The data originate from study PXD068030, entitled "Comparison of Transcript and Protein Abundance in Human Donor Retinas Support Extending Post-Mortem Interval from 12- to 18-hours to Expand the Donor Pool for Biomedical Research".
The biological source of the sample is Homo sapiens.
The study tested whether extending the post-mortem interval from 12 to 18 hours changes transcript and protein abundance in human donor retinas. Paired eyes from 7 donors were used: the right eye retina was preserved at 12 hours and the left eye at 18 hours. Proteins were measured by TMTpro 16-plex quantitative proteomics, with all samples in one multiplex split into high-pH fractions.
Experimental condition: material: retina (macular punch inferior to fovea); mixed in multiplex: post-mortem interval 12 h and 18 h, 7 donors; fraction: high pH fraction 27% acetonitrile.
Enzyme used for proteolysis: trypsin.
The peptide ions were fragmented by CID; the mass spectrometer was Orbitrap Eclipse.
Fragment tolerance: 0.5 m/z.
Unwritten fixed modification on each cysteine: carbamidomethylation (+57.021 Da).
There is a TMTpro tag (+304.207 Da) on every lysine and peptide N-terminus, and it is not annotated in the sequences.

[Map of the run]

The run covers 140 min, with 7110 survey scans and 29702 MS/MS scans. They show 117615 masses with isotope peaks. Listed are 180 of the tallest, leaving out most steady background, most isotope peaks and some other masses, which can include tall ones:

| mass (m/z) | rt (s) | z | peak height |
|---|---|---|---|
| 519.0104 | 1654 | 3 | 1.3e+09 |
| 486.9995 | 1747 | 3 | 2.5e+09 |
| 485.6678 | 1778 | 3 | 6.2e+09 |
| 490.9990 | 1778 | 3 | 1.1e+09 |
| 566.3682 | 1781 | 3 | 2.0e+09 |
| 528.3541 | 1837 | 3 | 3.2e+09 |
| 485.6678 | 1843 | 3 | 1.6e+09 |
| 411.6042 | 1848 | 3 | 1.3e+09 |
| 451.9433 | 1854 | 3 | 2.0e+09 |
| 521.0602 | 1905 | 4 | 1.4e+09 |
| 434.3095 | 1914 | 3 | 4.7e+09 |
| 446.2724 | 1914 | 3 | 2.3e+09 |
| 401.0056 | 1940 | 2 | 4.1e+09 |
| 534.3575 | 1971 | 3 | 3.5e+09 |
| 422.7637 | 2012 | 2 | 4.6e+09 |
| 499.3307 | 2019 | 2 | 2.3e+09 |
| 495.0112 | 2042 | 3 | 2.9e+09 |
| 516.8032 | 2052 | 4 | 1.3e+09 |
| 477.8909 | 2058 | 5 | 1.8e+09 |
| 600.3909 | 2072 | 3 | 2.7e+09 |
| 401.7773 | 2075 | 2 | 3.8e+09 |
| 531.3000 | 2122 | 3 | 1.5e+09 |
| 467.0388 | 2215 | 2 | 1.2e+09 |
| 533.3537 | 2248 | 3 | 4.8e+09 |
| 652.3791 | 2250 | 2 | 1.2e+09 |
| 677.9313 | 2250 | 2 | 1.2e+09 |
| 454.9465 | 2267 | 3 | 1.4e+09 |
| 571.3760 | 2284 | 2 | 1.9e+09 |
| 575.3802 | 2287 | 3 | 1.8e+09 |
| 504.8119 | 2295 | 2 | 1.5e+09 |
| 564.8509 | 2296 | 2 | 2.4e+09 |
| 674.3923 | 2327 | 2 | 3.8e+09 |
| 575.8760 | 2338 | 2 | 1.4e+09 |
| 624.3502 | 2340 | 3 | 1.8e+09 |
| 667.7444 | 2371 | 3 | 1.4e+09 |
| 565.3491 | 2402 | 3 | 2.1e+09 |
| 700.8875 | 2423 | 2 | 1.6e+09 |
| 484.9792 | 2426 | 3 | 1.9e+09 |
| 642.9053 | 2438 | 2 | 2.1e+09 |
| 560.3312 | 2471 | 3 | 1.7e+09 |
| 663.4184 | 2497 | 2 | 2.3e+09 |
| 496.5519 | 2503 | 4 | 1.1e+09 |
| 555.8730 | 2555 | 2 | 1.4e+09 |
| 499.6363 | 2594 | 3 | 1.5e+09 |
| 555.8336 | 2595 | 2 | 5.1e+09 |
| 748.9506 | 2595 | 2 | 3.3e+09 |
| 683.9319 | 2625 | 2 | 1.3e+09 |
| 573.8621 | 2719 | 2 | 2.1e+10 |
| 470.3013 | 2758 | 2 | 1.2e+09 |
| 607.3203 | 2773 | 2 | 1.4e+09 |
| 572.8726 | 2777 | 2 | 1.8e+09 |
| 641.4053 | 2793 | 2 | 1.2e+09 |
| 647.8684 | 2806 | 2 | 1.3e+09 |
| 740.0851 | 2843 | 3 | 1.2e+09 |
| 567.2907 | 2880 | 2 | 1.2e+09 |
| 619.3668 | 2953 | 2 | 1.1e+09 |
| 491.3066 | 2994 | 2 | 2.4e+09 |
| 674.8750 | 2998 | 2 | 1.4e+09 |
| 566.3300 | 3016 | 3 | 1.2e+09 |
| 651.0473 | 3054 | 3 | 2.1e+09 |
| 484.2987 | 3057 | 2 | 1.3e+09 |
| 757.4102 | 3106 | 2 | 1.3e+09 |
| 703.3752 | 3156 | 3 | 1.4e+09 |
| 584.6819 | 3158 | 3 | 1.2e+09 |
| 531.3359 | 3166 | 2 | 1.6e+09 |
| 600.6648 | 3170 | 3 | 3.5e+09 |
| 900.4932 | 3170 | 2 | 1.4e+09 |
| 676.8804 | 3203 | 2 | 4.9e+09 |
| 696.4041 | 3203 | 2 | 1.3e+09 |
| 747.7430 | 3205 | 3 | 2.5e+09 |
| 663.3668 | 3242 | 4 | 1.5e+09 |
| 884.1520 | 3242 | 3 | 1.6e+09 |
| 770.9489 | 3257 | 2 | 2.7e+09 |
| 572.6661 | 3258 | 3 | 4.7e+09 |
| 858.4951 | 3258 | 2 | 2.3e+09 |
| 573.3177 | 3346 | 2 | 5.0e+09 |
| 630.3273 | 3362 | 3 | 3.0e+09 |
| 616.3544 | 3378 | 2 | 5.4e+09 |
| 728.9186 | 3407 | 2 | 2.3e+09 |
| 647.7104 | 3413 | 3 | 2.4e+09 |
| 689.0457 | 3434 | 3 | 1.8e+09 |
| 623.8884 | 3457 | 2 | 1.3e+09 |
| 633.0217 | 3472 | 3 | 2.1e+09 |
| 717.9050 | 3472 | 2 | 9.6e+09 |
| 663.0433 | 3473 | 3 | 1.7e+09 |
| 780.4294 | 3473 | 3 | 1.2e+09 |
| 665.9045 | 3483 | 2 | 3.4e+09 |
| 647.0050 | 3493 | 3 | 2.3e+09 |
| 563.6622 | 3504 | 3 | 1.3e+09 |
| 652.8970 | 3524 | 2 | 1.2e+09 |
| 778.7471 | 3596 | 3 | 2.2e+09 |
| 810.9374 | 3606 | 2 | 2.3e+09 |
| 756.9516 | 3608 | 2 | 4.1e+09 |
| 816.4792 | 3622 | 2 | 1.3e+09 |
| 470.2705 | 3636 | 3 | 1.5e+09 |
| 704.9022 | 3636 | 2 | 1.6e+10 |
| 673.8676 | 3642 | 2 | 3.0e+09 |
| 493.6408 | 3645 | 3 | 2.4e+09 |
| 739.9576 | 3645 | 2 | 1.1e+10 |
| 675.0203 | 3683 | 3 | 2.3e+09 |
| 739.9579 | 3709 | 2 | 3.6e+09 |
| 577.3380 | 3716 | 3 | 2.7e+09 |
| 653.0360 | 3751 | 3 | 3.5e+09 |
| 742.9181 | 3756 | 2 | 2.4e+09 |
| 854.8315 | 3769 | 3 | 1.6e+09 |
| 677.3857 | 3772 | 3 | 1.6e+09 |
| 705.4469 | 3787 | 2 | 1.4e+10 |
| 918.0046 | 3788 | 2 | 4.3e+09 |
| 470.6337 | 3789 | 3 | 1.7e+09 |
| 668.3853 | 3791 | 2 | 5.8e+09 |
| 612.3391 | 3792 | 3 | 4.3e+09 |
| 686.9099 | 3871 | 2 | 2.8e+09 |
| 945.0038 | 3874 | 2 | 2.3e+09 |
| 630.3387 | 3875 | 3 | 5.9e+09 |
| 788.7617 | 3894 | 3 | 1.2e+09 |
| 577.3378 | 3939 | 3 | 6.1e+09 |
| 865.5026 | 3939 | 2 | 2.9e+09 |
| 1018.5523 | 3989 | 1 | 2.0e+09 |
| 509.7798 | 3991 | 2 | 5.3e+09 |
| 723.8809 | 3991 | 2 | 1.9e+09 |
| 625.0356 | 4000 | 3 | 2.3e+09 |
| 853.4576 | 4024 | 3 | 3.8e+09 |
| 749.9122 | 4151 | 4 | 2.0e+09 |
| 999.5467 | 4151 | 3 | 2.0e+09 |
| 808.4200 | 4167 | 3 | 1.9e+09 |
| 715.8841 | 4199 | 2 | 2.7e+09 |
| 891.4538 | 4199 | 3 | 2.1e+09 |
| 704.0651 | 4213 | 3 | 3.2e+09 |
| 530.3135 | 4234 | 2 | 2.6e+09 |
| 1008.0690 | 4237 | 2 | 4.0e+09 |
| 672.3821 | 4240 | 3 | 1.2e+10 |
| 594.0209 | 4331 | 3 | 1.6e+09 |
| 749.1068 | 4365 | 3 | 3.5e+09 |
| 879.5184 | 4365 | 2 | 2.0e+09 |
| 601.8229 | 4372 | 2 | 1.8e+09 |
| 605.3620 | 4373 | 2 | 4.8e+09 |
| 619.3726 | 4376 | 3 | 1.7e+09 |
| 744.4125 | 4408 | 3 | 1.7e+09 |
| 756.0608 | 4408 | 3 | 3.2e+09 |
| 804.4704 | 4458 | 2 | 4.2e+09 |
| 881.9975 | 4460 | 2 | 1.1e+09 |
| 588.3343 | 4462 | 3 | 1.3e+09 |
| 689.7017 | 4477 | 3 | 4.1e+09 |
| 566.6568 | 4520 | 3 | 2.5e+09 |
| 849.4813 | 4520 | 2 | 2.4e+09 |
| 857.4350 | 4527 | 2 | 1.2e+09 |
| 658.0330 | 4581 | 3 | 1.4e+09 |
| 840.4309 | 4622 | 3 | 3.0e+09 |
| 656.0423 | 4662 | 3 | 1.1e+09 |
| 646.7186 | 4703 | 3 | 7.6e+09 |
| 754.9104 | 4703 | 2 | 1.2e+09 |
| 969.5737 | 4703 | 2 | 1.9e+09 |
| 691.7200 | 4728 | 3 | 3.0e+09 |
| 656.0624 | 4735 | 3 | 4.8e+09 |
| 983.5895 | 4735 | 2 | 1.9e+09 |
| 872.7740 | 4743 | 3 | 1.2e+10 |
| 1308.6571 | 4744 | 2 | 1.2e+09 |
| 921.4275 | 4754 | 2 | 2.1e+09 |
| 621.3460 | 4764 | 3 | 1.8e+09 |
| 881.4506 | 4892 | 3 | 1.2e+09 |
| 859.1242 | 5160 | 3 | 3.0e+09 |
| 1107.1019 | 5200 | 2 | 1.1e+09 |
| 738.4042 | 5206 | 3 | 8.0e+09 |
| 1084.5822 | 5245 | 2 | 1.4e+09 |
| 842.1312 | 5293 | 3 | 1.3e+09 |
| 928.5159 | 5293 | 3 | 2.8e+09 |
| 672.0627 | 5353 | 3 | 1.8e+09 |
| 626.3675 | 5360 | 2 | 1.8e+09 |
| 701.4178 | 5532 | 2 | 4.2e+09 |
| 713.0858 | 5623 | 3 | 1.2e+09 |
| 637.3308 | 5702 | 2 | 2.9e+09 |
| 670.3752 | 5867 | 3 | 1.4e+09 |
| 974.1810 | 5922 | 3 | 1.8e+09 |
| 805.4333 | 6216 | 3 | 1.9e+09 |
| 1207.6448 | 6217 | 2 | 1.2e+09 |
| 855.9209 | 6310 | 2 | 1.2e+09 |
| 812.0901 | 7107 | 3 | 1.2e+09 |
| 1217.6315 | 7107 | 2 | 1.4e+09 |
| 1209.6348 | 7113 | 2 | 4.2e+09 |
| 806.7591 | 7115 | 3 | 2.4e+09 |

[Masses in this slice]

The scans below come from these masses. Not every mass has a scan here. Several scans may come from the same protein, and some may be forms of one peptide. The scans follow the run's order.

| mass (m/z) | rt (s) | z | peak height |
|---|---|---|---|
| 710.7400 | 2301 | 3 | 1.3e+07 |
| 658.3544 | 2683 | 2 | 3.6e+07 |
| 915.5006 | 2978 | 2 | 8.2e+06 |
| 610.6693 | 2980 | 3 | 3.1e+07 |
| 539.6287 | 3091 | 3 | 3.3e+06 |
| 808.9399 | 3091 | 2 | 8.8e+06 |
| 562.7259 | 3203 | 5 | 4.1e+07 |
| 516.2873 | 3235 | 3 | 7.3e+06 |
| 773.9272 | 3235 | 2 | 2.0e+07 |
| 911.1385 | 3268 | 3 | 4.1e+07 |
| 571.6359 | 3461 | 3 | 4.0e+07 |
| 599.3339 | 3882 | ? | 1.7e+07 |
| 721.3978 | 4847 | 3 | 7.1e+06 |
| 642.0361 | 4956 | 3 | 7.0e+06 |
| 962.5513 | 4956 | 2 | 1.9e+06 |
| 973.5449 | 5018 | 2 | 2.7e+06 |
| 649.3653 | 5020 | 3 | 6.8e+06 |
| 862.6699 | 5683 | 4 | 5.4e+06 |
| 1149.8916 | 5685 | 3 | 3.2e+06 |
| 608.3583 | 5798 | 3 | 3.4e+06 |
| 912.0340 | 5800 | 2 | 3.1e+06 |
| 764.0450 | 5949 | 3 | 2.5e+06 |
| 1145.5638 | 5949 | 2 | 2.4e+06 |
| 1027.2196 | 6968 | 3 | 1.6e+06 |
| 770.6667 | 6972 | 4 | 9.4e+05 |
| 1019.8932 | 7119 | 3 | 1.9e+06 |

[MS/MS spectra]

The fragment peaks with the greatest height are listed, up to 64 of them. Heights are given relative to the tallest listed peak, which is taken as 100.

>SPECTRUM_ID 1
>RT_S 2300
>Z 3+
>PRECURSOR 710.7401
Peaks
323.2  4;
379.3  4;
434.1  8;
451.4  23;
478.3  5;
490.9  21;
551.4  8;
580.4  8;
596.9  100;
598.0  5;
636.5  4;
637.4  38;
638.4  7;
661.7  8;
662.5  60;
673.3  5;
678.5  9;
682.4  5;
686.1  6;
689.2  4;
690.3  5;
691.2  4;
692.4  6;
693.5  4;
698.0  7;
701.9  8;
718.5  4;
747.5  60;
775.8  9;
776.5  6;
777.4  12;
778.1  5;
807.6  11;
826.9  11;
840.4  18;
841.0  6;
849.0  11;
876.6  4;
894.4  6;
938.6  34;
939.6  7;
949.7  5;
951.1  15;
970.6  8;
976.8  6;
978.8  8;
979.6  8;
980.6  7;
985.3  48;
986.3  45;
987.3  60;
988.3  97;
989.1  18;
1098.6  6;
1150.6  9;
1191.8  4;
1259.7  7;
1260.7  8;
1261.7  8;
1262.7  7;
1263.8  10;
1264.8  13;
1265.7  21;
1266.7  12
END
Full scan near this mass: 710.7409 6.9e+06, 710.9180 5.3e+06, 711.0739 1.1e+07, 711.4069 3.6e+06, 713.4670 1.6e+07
Matches:
1. EKNPDMVAGEK [99%]
Protein: Eukaryotic translation initiation factor 2 subunit 2 (EIF2S2, P20042)
Fragment annotation: 596.9 is b5++, 747.5 is b8++, 662.5 is b6++, 637.4 is y3, 938.6 is y6, 451.4 is y1, 490.9 is b3++, 1264.8 is y9, 807.6 is y5, 849.0 is y10++, 775.8 is b9++, 1150.6 is y8, 580.4 is y2, 638.4 is y3 isotope, 939.6 is y6 isotope

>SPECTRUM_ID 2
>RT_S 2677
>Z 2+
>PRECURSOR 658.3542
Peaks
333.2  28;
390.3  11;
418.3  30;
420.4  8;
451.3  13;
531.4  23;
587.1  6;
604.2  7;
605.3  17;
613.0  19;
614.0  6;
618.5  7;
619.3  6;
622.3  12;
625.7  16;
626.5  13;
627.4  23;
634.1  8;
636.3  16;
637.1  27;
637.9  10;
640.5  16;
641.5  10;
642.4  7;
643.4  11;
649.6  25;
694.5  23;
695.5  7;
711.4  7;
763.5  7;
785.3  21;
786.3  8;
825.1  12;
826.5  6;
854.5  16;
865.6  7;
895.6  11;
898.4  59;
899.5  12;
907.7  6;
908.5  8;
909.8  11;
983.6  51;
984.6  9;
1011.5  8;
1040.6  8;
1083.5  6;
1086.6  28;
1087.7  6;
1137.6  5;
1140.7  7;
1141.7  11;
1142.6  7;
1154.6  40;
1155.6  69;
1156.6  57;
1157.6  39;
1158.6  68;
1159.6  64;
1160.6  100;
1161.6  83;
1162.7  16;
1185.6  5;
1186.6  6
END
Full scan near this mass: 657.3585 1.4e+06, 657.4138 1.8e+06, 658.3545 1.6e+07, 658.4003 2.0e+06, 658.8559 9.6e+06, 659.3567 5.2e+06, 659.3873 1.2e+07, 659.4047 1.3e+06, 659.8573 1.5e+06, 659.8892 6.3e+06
Matches:
1. LLYCEGTR [99%]
Protein: 1-acyl-sn-glycerol-3-phosphate acyltransferase gamma (AGPAT3, Q9NRZ7)
Fragment annotation: 898.4 is y7, 983.6 is b5, 418.3 is b1, 333.2 is y3, 649.6 is precursor-H2O++, 694.5 is b3, 531.4 is b2, 785.3 is y6, 605.3 is y5-NH3, 854.5 is b4, 899.5 is y7 isotope, 622.3 is y5, 390.3 is a1, 1141.7 is b7, 984.6 is b5 isotope, 1040.6 is b6, 786.3 is y6 isotope, 1142.6 is b7 isotope, 604.2 is y5-H2O, 695.5 is b3 isotope, 826.5 is a4

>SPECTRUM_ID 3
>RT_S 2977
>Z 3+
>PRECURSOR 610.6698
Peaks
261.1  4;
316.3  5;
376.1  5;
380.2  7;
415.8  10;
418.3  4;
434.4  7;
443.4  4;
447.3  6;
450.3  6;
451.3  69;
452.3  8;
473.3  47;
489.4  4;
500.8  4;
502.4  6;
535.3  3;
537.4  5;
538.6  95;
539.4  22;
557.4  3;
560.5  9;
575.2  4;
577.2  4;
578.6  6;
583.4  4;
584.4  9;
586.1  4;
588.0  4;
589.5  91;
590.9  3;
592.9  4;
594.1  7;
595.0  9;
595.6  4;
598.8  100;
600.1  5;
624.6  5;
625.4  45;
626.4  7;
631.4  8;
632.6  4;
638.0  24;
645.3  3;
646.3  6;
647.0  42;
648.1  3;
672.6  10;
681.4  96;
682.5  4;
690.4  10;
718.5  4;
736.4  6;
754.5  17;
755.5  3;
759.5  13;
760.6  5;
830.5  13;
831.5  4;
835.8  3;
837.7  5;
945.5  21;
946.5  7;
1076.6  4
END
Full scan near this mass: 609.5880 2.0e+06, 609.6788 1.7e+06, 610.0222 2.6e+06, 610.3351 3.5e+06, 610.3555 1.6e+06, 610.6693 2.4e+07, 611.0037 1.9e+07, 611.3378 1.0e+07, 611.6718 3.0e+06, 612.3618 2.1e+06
Matches:
1. LAAAQADMESSK [99%]
Protein: Guanylate kinase (GUK1, Q16774)
Fragment annotation: 681.4 is b11-H2O++, 538.6 is b8++, 451.3 is y1, 473.3 is b7++, 625.4 is y3, 647.0 is b10++, 638.0 is b10-H2O++, 945.5 is b7, 754.5 is y4, 830.5 is b6, 759.5 is b5, 415.8 is b6++, 690.4 is b11++, 560.5 is b3, 631.4 is b4, 452.3 is y1 isotope, 946.5 is b7 isotope, 626.4 is y3 isotope, 736.4 is y4-H2O, 760.6 is b5 isotope, 831.5 is b6 isotope, 418.3 is b1, 1076.6 is b8, 489.4 is b2, 500.8 is y6++, 755.5 is y4 isotope

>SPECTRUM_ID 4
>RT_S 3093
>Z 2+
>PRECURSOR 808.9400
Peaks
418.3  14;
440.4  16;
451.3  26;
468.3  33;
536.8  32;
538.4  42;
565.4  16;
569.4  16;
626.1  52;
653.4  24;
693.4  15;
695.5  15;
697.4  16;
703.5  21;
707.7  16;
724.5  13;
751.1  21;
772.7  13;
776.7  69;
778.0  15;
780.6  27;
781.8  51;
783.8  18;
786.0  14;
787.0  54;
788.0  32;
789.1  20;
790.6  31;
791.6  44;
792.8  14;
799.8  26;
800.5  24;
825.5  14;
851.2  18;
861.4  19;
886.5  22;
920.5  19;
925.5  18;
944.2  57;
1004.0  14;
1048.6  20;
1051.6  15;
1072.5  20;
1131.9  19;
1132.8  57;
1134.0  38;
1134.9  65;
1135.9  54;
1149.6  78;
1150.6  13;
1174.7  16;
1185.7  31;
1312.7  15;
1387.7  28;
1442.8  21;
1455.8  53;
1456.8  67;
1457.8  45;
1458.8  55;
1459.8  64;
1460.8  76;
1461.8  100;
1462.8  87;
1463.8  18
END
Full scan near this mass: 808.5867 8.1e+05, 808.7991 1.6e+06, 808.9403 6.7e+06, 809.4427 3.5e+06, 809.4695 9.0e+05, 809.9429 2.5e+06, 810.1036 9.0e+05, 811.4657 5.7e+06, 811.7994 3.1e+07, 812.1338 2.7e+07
Matches:
1. YTQNNFITGVR [99%]
Protein: Proton-coupled zinc antiporter SLC30A9, mitochondrial (SLC30A9, Q6PML9)
Fragment annotation: 1149.6 is y10, 468.3 is b1, 1185.7 is b7, 799.8 is precursor-H2O++, 1442.8 is b10, 1048.6 is y9, 1072.5 is b6, 920.5 is y8, 925.5 is b5, 569.4 is b2, 697.4 is b3, 440.4 is a1, 1150.6 is y10 isotope

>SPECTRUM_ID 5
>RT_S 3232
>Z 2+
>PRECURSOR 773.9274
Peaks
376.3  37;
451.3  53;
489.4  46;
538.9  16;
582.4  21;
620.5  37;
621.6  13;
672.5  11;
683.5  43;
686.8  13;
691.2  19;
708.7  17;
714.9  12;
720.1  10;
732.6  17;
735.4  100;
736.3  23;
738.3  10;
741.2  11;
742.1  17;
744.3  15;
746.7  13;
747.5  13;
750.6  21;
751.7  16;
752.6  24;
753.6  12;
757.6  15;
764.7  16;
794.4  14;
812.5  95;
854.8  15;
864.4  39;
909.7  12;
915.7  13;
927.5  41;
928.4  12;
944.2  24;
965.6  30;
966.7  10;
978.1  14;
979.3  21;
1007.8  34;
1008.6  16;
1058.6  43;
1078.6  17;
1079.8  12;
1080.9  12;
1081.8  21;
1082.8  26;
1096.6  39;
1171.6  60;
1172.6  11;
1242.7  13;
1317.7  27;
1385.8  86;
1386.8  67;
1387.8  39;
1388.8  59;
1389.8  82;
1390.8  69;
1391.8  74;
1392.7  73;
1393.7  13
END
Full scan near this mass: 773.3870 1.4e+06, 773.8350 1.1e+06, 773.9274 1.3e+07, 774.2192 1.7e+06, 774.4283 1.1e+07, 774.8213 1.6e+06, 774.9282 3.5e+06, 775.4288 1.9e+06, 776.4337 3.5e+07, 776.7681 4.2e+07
Matches:
1. ALMDETMK [99%]
Protein: Apolipoprotein E (APOE, P02649)
Fragment annotation: 735.4 is b4, 812.5 is y4, 1171.6 is y7, 451.3 is y1, 489.4 is b2, 1058.6 is y6, 683.5 is y3, 927.5 is y5, 864.4 is b5, 1096.6 is b7, 620.5 is b3, 376.3 is b1, 965.6 is b6, 736.3 is b4 isotope, 582.4 is y2, 1078.6 is b7-H2O, 794.4 is y4-H2O, 621.6 is b3 isotope, 928.4 is y5 isotope, 1172.6 is y7 isotope, 966.7 is b6 isotope

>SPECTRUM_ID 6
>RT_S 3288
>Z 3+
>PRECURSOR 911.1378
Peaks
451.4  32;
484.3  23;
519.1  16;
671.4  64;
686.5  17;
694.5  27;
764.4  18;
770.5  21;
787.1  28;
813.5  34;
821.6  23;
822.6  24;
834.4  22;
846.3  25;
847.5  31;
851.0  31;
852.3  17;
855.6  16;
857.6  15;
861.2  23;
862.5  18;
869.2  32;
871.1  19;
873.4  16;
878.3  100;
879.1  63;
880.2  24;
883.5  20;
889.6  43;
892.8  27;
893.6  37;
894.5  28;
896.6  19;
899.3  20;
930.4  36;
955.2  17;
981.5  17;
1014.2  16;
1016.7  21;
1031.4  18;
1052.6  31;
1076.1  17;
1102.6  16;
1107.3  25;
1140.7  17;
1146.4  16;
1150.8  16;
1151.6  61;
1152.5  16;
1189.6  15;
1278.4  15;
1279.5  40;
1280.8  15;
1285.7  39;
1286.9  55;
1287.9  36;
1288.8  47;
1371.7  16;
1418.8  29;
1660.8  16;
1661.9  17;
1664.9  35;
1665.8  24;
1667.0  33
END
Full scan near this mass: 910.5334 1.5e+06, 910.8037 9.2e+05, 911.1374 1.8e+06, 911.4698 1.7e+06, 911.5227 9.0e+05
Matches:
1. KDDGISFSNQTGPAWAGSER [80%]
Protein: Eukaryotic translation initiation factor 2 subunit 2 (EIF2S2, P20042), if the peptide is right
Fragment annotation: 1279.5 is b19++, 930.4 is y9, 851.0 is b10++, 787.1 is b9++, 1107.3 is b15++, 484.3 is b3++, 1031.4 is y10, 686.5 is b7++, 1371.7 is b7, 519.1 is y5, 873.4 is y8, 1014.2 is b14++

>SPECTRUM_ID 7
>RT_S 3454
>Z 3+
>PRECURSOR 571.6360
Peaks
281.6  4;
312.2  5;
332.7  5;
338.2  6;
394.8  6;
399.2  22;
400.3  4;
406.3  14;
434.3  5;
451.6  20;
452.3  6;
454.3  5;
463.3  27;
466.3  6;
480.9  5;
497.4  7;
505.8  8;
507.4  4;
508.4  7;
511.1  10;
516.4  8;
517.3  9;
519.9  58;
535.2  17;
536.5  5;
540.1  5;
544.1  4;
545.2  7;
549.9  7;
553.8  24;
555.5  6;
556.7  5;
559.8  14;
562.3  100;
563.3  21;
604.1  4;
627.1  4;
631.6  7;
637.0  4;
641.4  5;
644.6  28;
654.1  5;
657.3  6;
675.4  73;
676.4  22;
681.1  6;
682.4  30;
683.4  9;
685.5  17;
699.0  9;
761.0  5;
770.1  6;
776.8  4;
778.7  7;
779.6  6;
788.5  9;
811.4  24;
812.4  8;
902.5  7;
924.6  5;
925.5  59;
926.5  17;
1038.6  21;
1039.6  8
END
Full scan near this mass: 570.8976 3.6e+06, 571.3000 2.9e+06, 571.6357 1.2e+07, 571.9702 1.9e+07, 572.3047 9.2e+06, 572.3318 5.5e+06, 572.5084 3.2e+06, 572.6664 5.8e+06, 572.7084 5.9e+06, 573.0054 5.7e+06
Matches:
1. ETFENLIYSHR [99%]
Protein: MAGUK p55 subfamily member 4 (MPP4, Q96JB8)
Fragment annotation: 562.3 is y4, 675.4 is y5, 925.5 is b5, 519.9 is b6++, 682.4 is b3, 463.3 is b5++, 811.4 is b4, 399.2 is y3, 676.4 is y5 isotope, 563.3 is y4 isotope, 1038.6 is b6, 926.5 is b5 isotope, 535.2 is b2, 406.3 is a1, 788.5 is y6, 517.3 is b2-H2O, 683.4 is b3 isotope, 516.4 is y8++, 1039.6 is b6 isotope, 812.4 is b4 isotope, 902.5 is y7, 338.2 is y5++, 770.1 is b10++, 394.8 is y6++, 312.2 is y2, 454.3 is b5-H2O++, 434.3 is b1, 400.3 is y3 isotope, 281.6 is y4++

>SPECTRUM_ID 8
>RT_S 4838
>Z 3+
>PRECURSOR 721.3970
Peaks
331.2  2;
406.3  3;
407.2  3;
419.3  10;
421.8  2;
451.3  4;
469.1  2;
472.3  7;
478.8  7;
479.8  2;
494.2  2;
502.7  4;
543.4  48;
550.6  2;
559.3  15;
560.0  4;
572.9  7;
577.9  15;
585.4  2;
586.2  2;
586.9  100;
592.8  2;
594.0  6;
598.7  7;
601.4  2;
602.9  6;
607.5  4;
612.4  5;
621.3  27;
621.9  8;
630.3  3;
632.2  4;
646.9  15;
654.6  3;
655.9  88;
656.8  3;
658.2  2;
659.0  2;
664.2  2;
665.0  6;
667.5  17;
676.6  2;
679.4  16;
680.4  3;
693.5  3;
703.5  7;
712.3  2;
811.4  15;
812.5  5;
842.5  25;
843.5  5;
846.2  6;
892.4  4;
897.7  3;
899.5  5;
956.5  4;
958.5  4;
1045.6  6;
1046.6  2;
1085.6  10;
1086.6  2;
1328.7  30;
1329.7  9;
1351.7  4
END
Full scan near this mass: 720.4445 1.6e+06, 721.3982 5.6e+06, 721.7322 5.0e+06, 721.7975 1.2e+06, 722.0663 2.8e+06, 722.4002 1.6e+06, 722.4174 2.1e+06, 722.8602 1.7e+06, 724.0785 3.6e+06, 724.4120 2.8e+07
Matches:
1. SLAEANNLSFPLEPLSR [80%]
Protein: Cyclin-Y (CCNY, Q8ND76), if the peptide is right
Fragment annotation: 667.5 is b10-H2O++, 811.4 is y7, 559.3 is b8++, 472.3 is y4, 1045.6 is y9, 602.9 is b9++, 846.2 is b13++, 812.5 is y7 isotope, 958.5 is y8, 1351.7 is b10, 1046.6 is y9 isotope, 601.4 is y5

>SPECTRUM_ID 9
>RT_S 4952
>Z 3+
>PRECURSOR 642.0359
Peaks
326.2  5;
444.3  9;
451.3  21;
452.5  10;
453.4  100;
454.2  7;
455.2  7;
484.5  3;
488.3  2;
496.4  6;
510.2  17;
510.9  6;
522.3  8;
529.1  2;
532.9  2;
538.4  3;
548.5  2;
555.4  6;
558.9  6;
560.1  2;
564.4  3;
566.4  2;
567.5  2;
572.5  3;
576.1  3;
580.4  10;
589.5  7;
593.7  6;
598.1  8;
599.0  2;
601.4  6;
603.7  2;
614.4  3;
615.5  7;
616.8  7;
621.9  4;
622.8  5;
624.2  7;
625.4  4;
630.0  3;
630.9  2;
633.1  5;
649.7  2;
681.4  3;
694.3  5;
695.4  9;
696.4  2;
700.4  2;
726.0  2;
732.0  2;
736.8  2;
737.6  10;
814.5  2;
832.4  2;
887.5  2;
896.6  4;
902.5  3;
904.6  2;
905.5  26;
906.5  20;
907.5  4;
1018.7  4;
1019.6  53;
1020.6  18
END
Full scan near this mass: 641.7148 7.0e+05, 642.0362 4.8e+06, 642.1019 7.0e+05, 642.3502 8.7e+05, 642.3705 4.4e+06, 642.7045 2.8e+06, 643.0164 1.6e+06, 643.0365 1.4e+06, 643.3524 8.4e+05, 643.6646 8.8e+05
Matches:
1. FPLEDIPLDEK [99%]
Protein: 1-acyl-sn-glycerol-3-phosphate acyltransferase gamma (AGPAT3, Q9NRZ7)
Fragment annotation: 453.4 is y5++, 1019.6 is b6, 905.5 is y5, 451.3 is y1, 1020.6 is b6 isotope, 510.2 is b6++ or y6++, 737.6 is b10++, 580.4 is y2, 695.4 is y3, 444.3 is y5-H2O++, 615.5 is b8++, 1018.7 is y6, 696.4 is y3 isotope

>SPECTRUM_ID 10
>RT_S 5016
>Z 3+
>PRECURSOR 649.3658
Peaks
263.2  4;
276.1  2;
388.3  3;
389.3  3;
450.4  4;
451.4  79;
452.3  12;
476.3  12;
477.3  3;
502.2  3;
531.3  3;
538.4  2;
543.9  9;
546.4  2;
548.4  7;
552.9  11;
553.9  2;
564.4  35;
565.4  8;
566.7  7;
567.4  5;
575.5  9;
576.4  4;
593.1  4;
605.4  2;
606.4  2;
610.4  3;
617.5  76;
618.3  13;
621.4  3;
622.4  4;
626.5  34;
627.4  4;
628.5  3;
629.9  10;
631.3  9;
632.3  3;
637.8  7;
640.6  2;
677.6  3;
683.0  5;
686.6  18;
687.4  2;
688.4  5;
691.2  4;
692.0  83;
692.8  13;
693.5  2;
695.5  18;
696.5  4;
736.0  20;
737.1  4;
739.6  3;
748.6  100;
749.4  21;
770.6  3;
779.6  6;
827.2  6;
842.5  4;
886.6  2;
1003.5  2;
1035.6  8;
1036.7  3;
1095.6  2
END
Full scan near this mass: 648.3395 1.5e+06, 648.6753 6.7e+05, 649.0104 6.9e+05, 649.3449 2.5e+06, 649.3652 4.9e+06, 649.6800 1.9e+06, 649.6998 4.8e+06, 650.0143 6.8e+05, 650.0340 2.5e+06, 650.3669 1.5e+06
Matches:
1. TPEELETFMLK [90%]
Protein: Proton-coupled zinc antiporter SLC30A9, mitochondrial (SLC30A9, Q6PML9)
Fragment annotation: 748.6 is b10++, 692.0 is b9++, 451.4 is y1, 617.5 is b8-H2O++, 564.4 is y2, 626.5 is b8++, 695.5 is y3, 452.3 is y1 isotope, 552.9 is b7++, 543.9 is b7-H2O++, 565.4 is y2 isotope, 696.5 is y3 isotope, 842.5 is y4, 1003.5 is b6, 546.4 is y2-H2O

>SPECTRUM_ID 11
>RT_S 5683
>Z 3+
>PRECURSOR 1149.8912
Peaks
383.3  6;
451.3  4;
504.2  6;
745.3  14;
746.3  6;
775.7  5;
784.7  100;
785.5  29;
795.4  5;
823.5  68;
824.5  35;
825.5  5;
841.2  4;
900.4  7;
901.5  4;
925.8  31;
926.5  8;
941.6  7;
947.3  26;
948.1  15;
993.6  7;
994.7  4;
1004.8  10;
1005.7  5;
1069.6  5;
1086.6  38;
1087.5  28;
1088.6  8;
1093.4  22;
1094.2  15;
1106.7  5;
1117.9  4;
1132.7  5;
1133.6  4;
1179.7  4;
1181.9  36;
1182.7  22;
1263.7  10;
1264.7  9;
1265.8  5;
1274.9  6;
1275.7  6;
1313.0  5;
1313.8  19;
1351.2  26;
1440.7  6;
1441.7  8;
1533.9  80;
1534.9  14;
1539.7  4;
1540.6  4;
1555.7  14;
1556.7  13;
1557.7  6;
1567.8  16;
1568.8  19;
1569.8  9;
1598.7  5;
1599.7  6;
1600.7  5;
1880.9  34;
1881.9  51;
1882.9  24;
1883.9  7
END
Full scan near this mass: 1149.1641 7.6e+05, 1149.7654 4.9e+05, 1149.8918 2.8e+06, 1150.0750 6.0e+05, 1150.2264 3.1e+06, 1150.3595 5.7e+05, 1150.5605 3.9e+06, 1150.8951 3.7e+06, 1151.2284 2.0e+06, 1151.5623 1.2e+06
Matches:
1. AMTEYWPQEDPDIPCMDAGLPFQK [90%]
Protein: MAGUK p55 subfamily member 4 (MPP4, Q96JB8)
Fragment annotation: 784.7 is y11++, 823.5 is y4, 1086.6 is b6, 1181.9 is y18++, 824.5 is y4 isotope, 1880.9 is b13, 1087.5 is b6 isotope, 947.3 is y14++, 1568.8 is y11 isotope, 1567.8 is y11, 1555.7 is b10, 1556.7 is b10 isotope, 1004.8 is y15++, 900.4 is b5, 993.6 is y6, 1440.7 is b9, 1274.9 is y19++, 1179.7 is y8, 841.2 is y12++, 451.3 is y1, 901.5 is b5 isotope, 994.7 is y6 isotope

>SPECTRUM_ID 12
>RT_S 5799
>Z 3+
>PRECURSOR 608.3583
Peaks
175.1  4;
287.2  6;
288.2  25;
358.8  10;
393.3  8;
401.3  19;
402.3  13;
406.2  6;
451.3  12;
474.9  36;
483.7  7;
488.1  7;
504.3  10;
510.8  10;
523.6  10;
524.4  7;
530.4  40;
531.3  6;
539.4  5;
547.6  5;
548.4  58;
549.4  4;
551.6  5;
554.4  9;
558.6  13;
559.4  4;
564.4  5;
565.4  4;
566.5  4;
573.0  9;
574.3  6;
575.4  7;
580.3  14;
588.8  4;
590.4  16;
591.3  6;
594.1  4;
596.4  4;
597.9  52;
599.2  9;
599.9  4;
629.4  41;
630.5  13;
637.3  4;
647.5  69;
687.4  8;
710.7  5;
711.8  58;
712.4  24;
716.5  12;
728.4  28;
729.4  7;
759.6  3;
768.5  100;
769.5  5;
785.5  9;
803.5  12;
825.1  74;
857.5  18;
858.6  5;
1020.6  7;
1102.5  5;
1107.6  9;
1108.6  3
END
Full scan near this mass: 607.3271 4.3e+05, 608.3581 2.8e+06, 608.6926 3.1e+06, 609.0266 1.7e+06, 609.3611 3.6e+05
Matches:
1. AQVLSYEVVELLR [99%]
Protein: MAGUK p55 subfamily member 4 (MPP4, Q96JB8)
Fragment annotation: 768.5 is b11++, 825.1 is b12++, 647.5 is b9++, 548.4 is b7++, 711.8 is b10++, 597.9 is b8++, 629.4 is y5, 530.4 is y4, 474.9 is b6-H2O++, 728.4 is y6, 288.2 is y2, 401.3 is y3, 857.5 is y7, 630.5 is y5 isotope, 803.5 is b5, 716.5 is b4, 510.8 is y8++, 358.8 is b4++, 504.3 is b2, 785.5 is b5-H2O, 1107.6 is y9, 554.4 is y9++, 729.4 is y6 isotope, 575.4 is a3, 1020.6 is y8, 483.7 is b6++, 531.3 is y4 isotope, 539.4 is b7-H2O++, 858.6 is y7 isotope, 175.1 is y1, 1108.6 is y9 isotope

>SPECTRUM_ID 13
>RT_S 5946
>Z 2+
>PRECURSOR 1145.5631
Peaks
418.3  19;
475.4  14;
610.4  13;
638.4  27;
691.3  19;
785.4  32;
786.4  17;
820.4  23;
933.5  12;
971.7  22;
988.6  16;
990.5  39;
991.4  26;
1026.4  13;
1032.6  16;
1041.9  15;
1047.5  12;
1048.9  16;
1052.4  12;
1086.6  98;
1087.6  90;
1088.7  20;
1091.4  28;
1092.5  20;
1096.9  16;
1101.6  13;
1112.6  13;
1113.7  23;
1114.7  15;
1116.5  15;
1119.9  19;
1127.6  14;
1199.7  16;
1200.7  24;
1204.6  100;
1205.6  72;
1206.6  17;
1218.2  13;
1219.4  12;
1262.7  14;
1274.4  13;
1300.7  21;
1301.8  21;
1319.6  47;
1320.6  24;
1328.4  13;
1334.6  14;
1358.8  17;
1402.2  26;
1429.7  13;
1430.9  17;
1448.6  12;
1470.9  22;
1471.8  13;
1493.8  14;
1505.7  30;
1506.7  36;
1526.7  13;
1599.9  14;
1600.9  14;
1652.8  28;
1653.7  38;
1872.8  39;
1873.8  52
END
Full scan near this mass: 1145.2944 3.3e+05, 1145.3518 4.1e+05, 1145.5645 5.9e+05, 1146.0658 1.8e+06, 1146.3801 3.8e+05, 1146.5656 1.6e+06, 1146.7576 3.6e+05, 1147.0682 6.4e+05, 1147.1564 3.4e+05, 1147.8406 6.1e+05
Matches:
1. LGYFWDLTGIEEEEER [99%]
Protein: Anoctamin-2 (ANO2, Q9NQ90)
Fragment annotation: 1204.6 is y10, 1086.6 is b6, 1205.6 is y10 isotope, 1873.8 is y15 isotope, 1319.6 is y11, 1872.8 is y15, 990.5 is y8, 785.4 is b4, 1505.7 is y12, 1652.8 is y13, 1091.4 is y9, 638.4 is b3, 991.4 is y8 isotope, 1320.6 is y11 isotope, 820.4 is y6, 971.7 is b5, 1470.9 is b10, 1300.7 is b8, 1092.5 is y9 isotope, 418.3 is b1, 691.3 is y5, 786.4 is b4 isotope, 1199.7 is b7, 1599.9 is b11, 1600.9 is b11 isotope, 475.4 is b2, 610.4 is a3, 1471.8 is b10 isotope, 933.5 is y7

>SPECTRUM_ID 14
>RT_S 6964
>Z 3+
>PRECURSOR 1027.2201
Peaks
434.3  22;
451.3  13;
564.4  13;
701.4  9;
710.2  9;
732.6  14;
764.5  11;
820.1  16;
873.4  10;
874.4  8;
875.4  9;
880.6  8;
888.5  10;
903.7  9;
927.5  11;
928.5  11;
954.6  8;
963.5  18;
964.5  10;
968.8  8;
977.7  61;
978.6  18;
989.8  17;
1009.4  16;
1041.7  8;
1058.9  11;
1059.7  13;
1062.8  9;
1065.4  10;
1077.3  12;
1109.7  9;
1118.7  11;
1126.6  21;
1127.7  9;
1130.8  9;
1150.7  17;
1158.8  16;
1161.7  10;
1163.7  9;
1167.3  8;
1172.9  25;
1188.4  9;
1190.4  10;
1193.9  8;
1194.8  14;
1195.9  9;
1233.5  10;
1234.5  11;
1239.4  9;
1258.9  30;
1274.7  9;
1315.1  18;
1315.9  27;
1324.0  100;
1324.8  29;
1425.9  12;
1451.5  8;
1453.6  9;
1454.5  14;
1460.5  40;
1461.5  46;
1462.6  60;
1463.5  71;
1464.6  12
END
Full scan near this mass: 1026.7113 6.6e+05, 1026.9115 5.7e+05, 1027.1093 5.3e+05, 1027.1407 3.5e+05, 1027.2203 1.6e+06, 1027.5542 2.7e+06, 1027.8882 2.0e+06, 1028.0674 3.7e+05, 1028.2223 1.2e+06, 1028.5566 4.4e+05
Matches:
1. EPGLFDVVIINDSLDQAYAELK plus a sodium ion in place of a proton (+21.982 Da), site not determined [90%]
Protein: Guanylate kinase (GUK1, Q16774)
Fragment annotation: 1324.0 is y21++, 977.7 is b15++, 1258.9 is b20++, 434.3 is b1, 1126.6 is y7, 963.5 is b6, 1158.8 is b18++, 732.6 is y10++, 451.3 is y1, 564.4 is y2, 1077.3 is b17++, 764.5 is y4, 927.5 is y5, 1161.7 is b8, 964.5 is b6 isotope, 1190.4 is y18++, 1127.7 is y7 isotope, 701.4 is b4, 903.7 is y13++, 1274.7 is b9, 1041.7 is b16++, 1193.9 is b19++

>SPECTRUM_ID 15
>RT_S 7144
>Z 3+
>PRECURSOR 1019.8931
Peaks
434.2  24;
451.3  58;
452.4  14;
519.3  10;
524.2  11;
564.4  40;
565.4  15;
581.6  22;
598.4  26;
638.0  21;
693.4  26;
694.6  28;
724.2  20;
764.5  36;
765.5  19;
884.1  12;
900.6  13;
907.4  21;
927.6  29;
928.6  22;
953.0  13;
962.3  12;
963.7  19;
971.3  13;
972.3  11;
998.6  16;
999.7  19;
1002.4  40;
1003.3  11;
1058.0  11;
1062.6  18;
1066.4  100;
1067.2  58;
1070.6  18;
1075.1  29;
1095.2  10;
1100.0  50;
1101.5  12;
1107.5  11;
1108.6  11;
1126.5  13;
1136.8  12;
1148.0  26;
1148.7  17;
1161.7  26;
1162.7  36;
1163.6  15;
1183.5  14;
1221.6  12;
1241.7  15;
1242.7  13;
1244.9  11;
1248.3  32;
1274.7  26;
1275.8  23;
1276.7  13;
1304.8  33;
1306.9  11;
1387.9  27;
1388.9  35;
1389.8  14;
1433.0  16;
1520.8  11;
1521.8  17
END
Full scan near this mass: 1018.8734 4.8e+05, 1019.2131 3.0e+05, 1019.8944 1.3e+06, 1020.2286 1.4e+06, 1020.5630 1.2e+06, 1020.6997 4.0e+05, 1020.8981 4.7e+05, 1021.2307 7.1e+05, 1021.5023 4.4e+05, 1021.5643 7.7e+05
Compared with scan 14, this peptide measures about 21.98 Da lighter. Recurring here: scan 14's b1, b6, b8, b9, y1, y2, y4 and y5. Shifted by that mass, divided by the ion's charge: scan 14's b17++ to 1066.4, b18++ to 1148.0.
Matches:
1. EPGLFDVVIINDSLDQAYAELK [99%]
Protein: Guanylate kinase (GUK1, Q16774)
Fragment annotation: 1066.4 is b17++, 451.3 is y1, 564.4 is y2, 764.5 is y4, 927.6 is y5, 1387.9 is b10, 693.4 is y3, 1161.7 is b8, 1274.7 is b9, 1148.0 is b18++, 434.2 is b1, 1275.8 is b9 isotope, 765.5 is y4 isotope, 963.7 is b6, 1062.6 is b7, 998.6 is y6, 565.4 is y2 isotope, 1241.7 is y8, 452.4 is y1 isotope, 1242.7 is y8 isotope

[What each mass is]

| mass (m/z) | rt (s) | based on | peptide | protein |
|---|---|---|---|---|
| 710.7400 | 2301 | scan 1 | EKNPDMVAGEK | EIF2S2 |
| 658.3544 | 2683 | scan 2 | LLYCEGTR | AGPAT3 |
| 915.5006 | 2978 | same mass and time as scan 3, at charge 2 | LAAAQADMESSK | GUK1 |
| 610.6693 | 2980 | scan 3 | LAAAQADMESSK | GUK1 |
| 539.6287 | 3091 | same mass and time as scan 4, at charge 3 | YTQNNFITGVR | SLC30A9 |
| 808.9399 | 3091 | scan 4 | YTQNNFITGVR | SLC30A9 |
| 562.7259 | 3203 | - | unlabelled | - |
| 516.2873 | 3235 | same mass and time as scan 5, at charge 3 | ALMDETMK | APOE |
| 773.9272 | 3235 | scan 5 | ALMDETMK | APOE |
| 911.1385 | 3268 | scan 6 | KDDGISFSNQTGPAWAGSER (uncertain) | EIF2S2, if the peptide is right |
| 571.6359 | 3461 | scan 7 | ETFENLIYSHR | MPP4 |
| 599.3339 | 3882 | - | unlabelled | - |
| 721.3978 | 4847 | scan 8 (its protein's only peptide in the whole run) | SLAEANNLSFPLEPLSR (uncertain) | CCNY, if the peptide is right (rests on one peptide) |
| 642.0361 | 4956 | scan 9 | FPLEDIPLDEK | AGPAT3 |
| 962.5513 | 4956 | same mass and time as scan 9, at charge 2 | FPLEDIPLDEK | AGPAT3 |
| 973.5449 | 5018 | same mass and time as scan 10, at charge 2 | TPEELETFMLK | SLC30A9 |
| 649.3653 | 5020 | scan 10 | TPEELETFMLK | SLC30A9 |
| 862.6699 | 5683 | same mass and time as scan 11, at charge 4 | AMTEYWPQEDPDIPCMDAGLPFQK | MPP4 |
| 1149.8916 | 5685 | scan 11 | AMTEYWPQEDPDIPCMDAGLPFQK | MPP4 |
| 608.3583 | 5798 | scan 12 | AQVLSYEVVELLR | MPP4 |
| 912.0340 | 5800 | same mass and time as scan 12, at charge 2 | AQVLSYEVVELLR | MPP4 |
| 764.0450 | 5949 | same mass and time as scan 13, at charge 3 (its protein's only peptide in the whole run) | LGYFWDLTGIEEEEER | ANO2 (rests on one peptide) |
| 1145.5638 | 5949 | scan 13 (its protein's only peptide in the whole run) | LGYFWDLTGIEEEEER | ANO2 (rests on one peptide) |
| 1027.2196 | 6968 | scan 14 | EPGLFDVVIINDSLDQAYAELK plus a sodium ion in place of a proton (+21.982 Da), site not determined | GUK1 |
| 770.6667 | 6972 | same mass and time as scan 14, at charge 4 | EPGLFDVVIINDSLDQAYAELK and a sodium ion in place of a proton (+21.982 Da), position not fixed by the fragments | GUK1 |
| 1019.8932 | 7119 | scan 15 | EPGLFDVVIINDSLDQAYAELK | GUK1 |

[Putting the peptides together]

- Scans 2 and 9: 2 peptides of 1-acyl-sn-glycerol-3-phosphate acyltransferase gamma (AGPAT3, Q9NRZ7). These scans cover residues 172-179 and 258-268 of its 376 residues.
- Scans 3, 14 and 15: 2 peptides of Guanylate kinase (GUK1, Q16774). These scans cover residues 149-182 of its 197 residues.
- Scans 4 and 10: 2 peptides of Proton-coupled zinc antiporter SLC30A9, mitochondrial (SLC30A9, Q6PML9). These scans cover residues 125-135 and 523-533 of its 568 residues.
- Scans 7, 11 and 12: 3 peptides of MAGUK p55 subfamily member 4 (MPP4, Q96JB8). These scans cover residues 87-99, 249-272 and 482-492 of its 637 residues.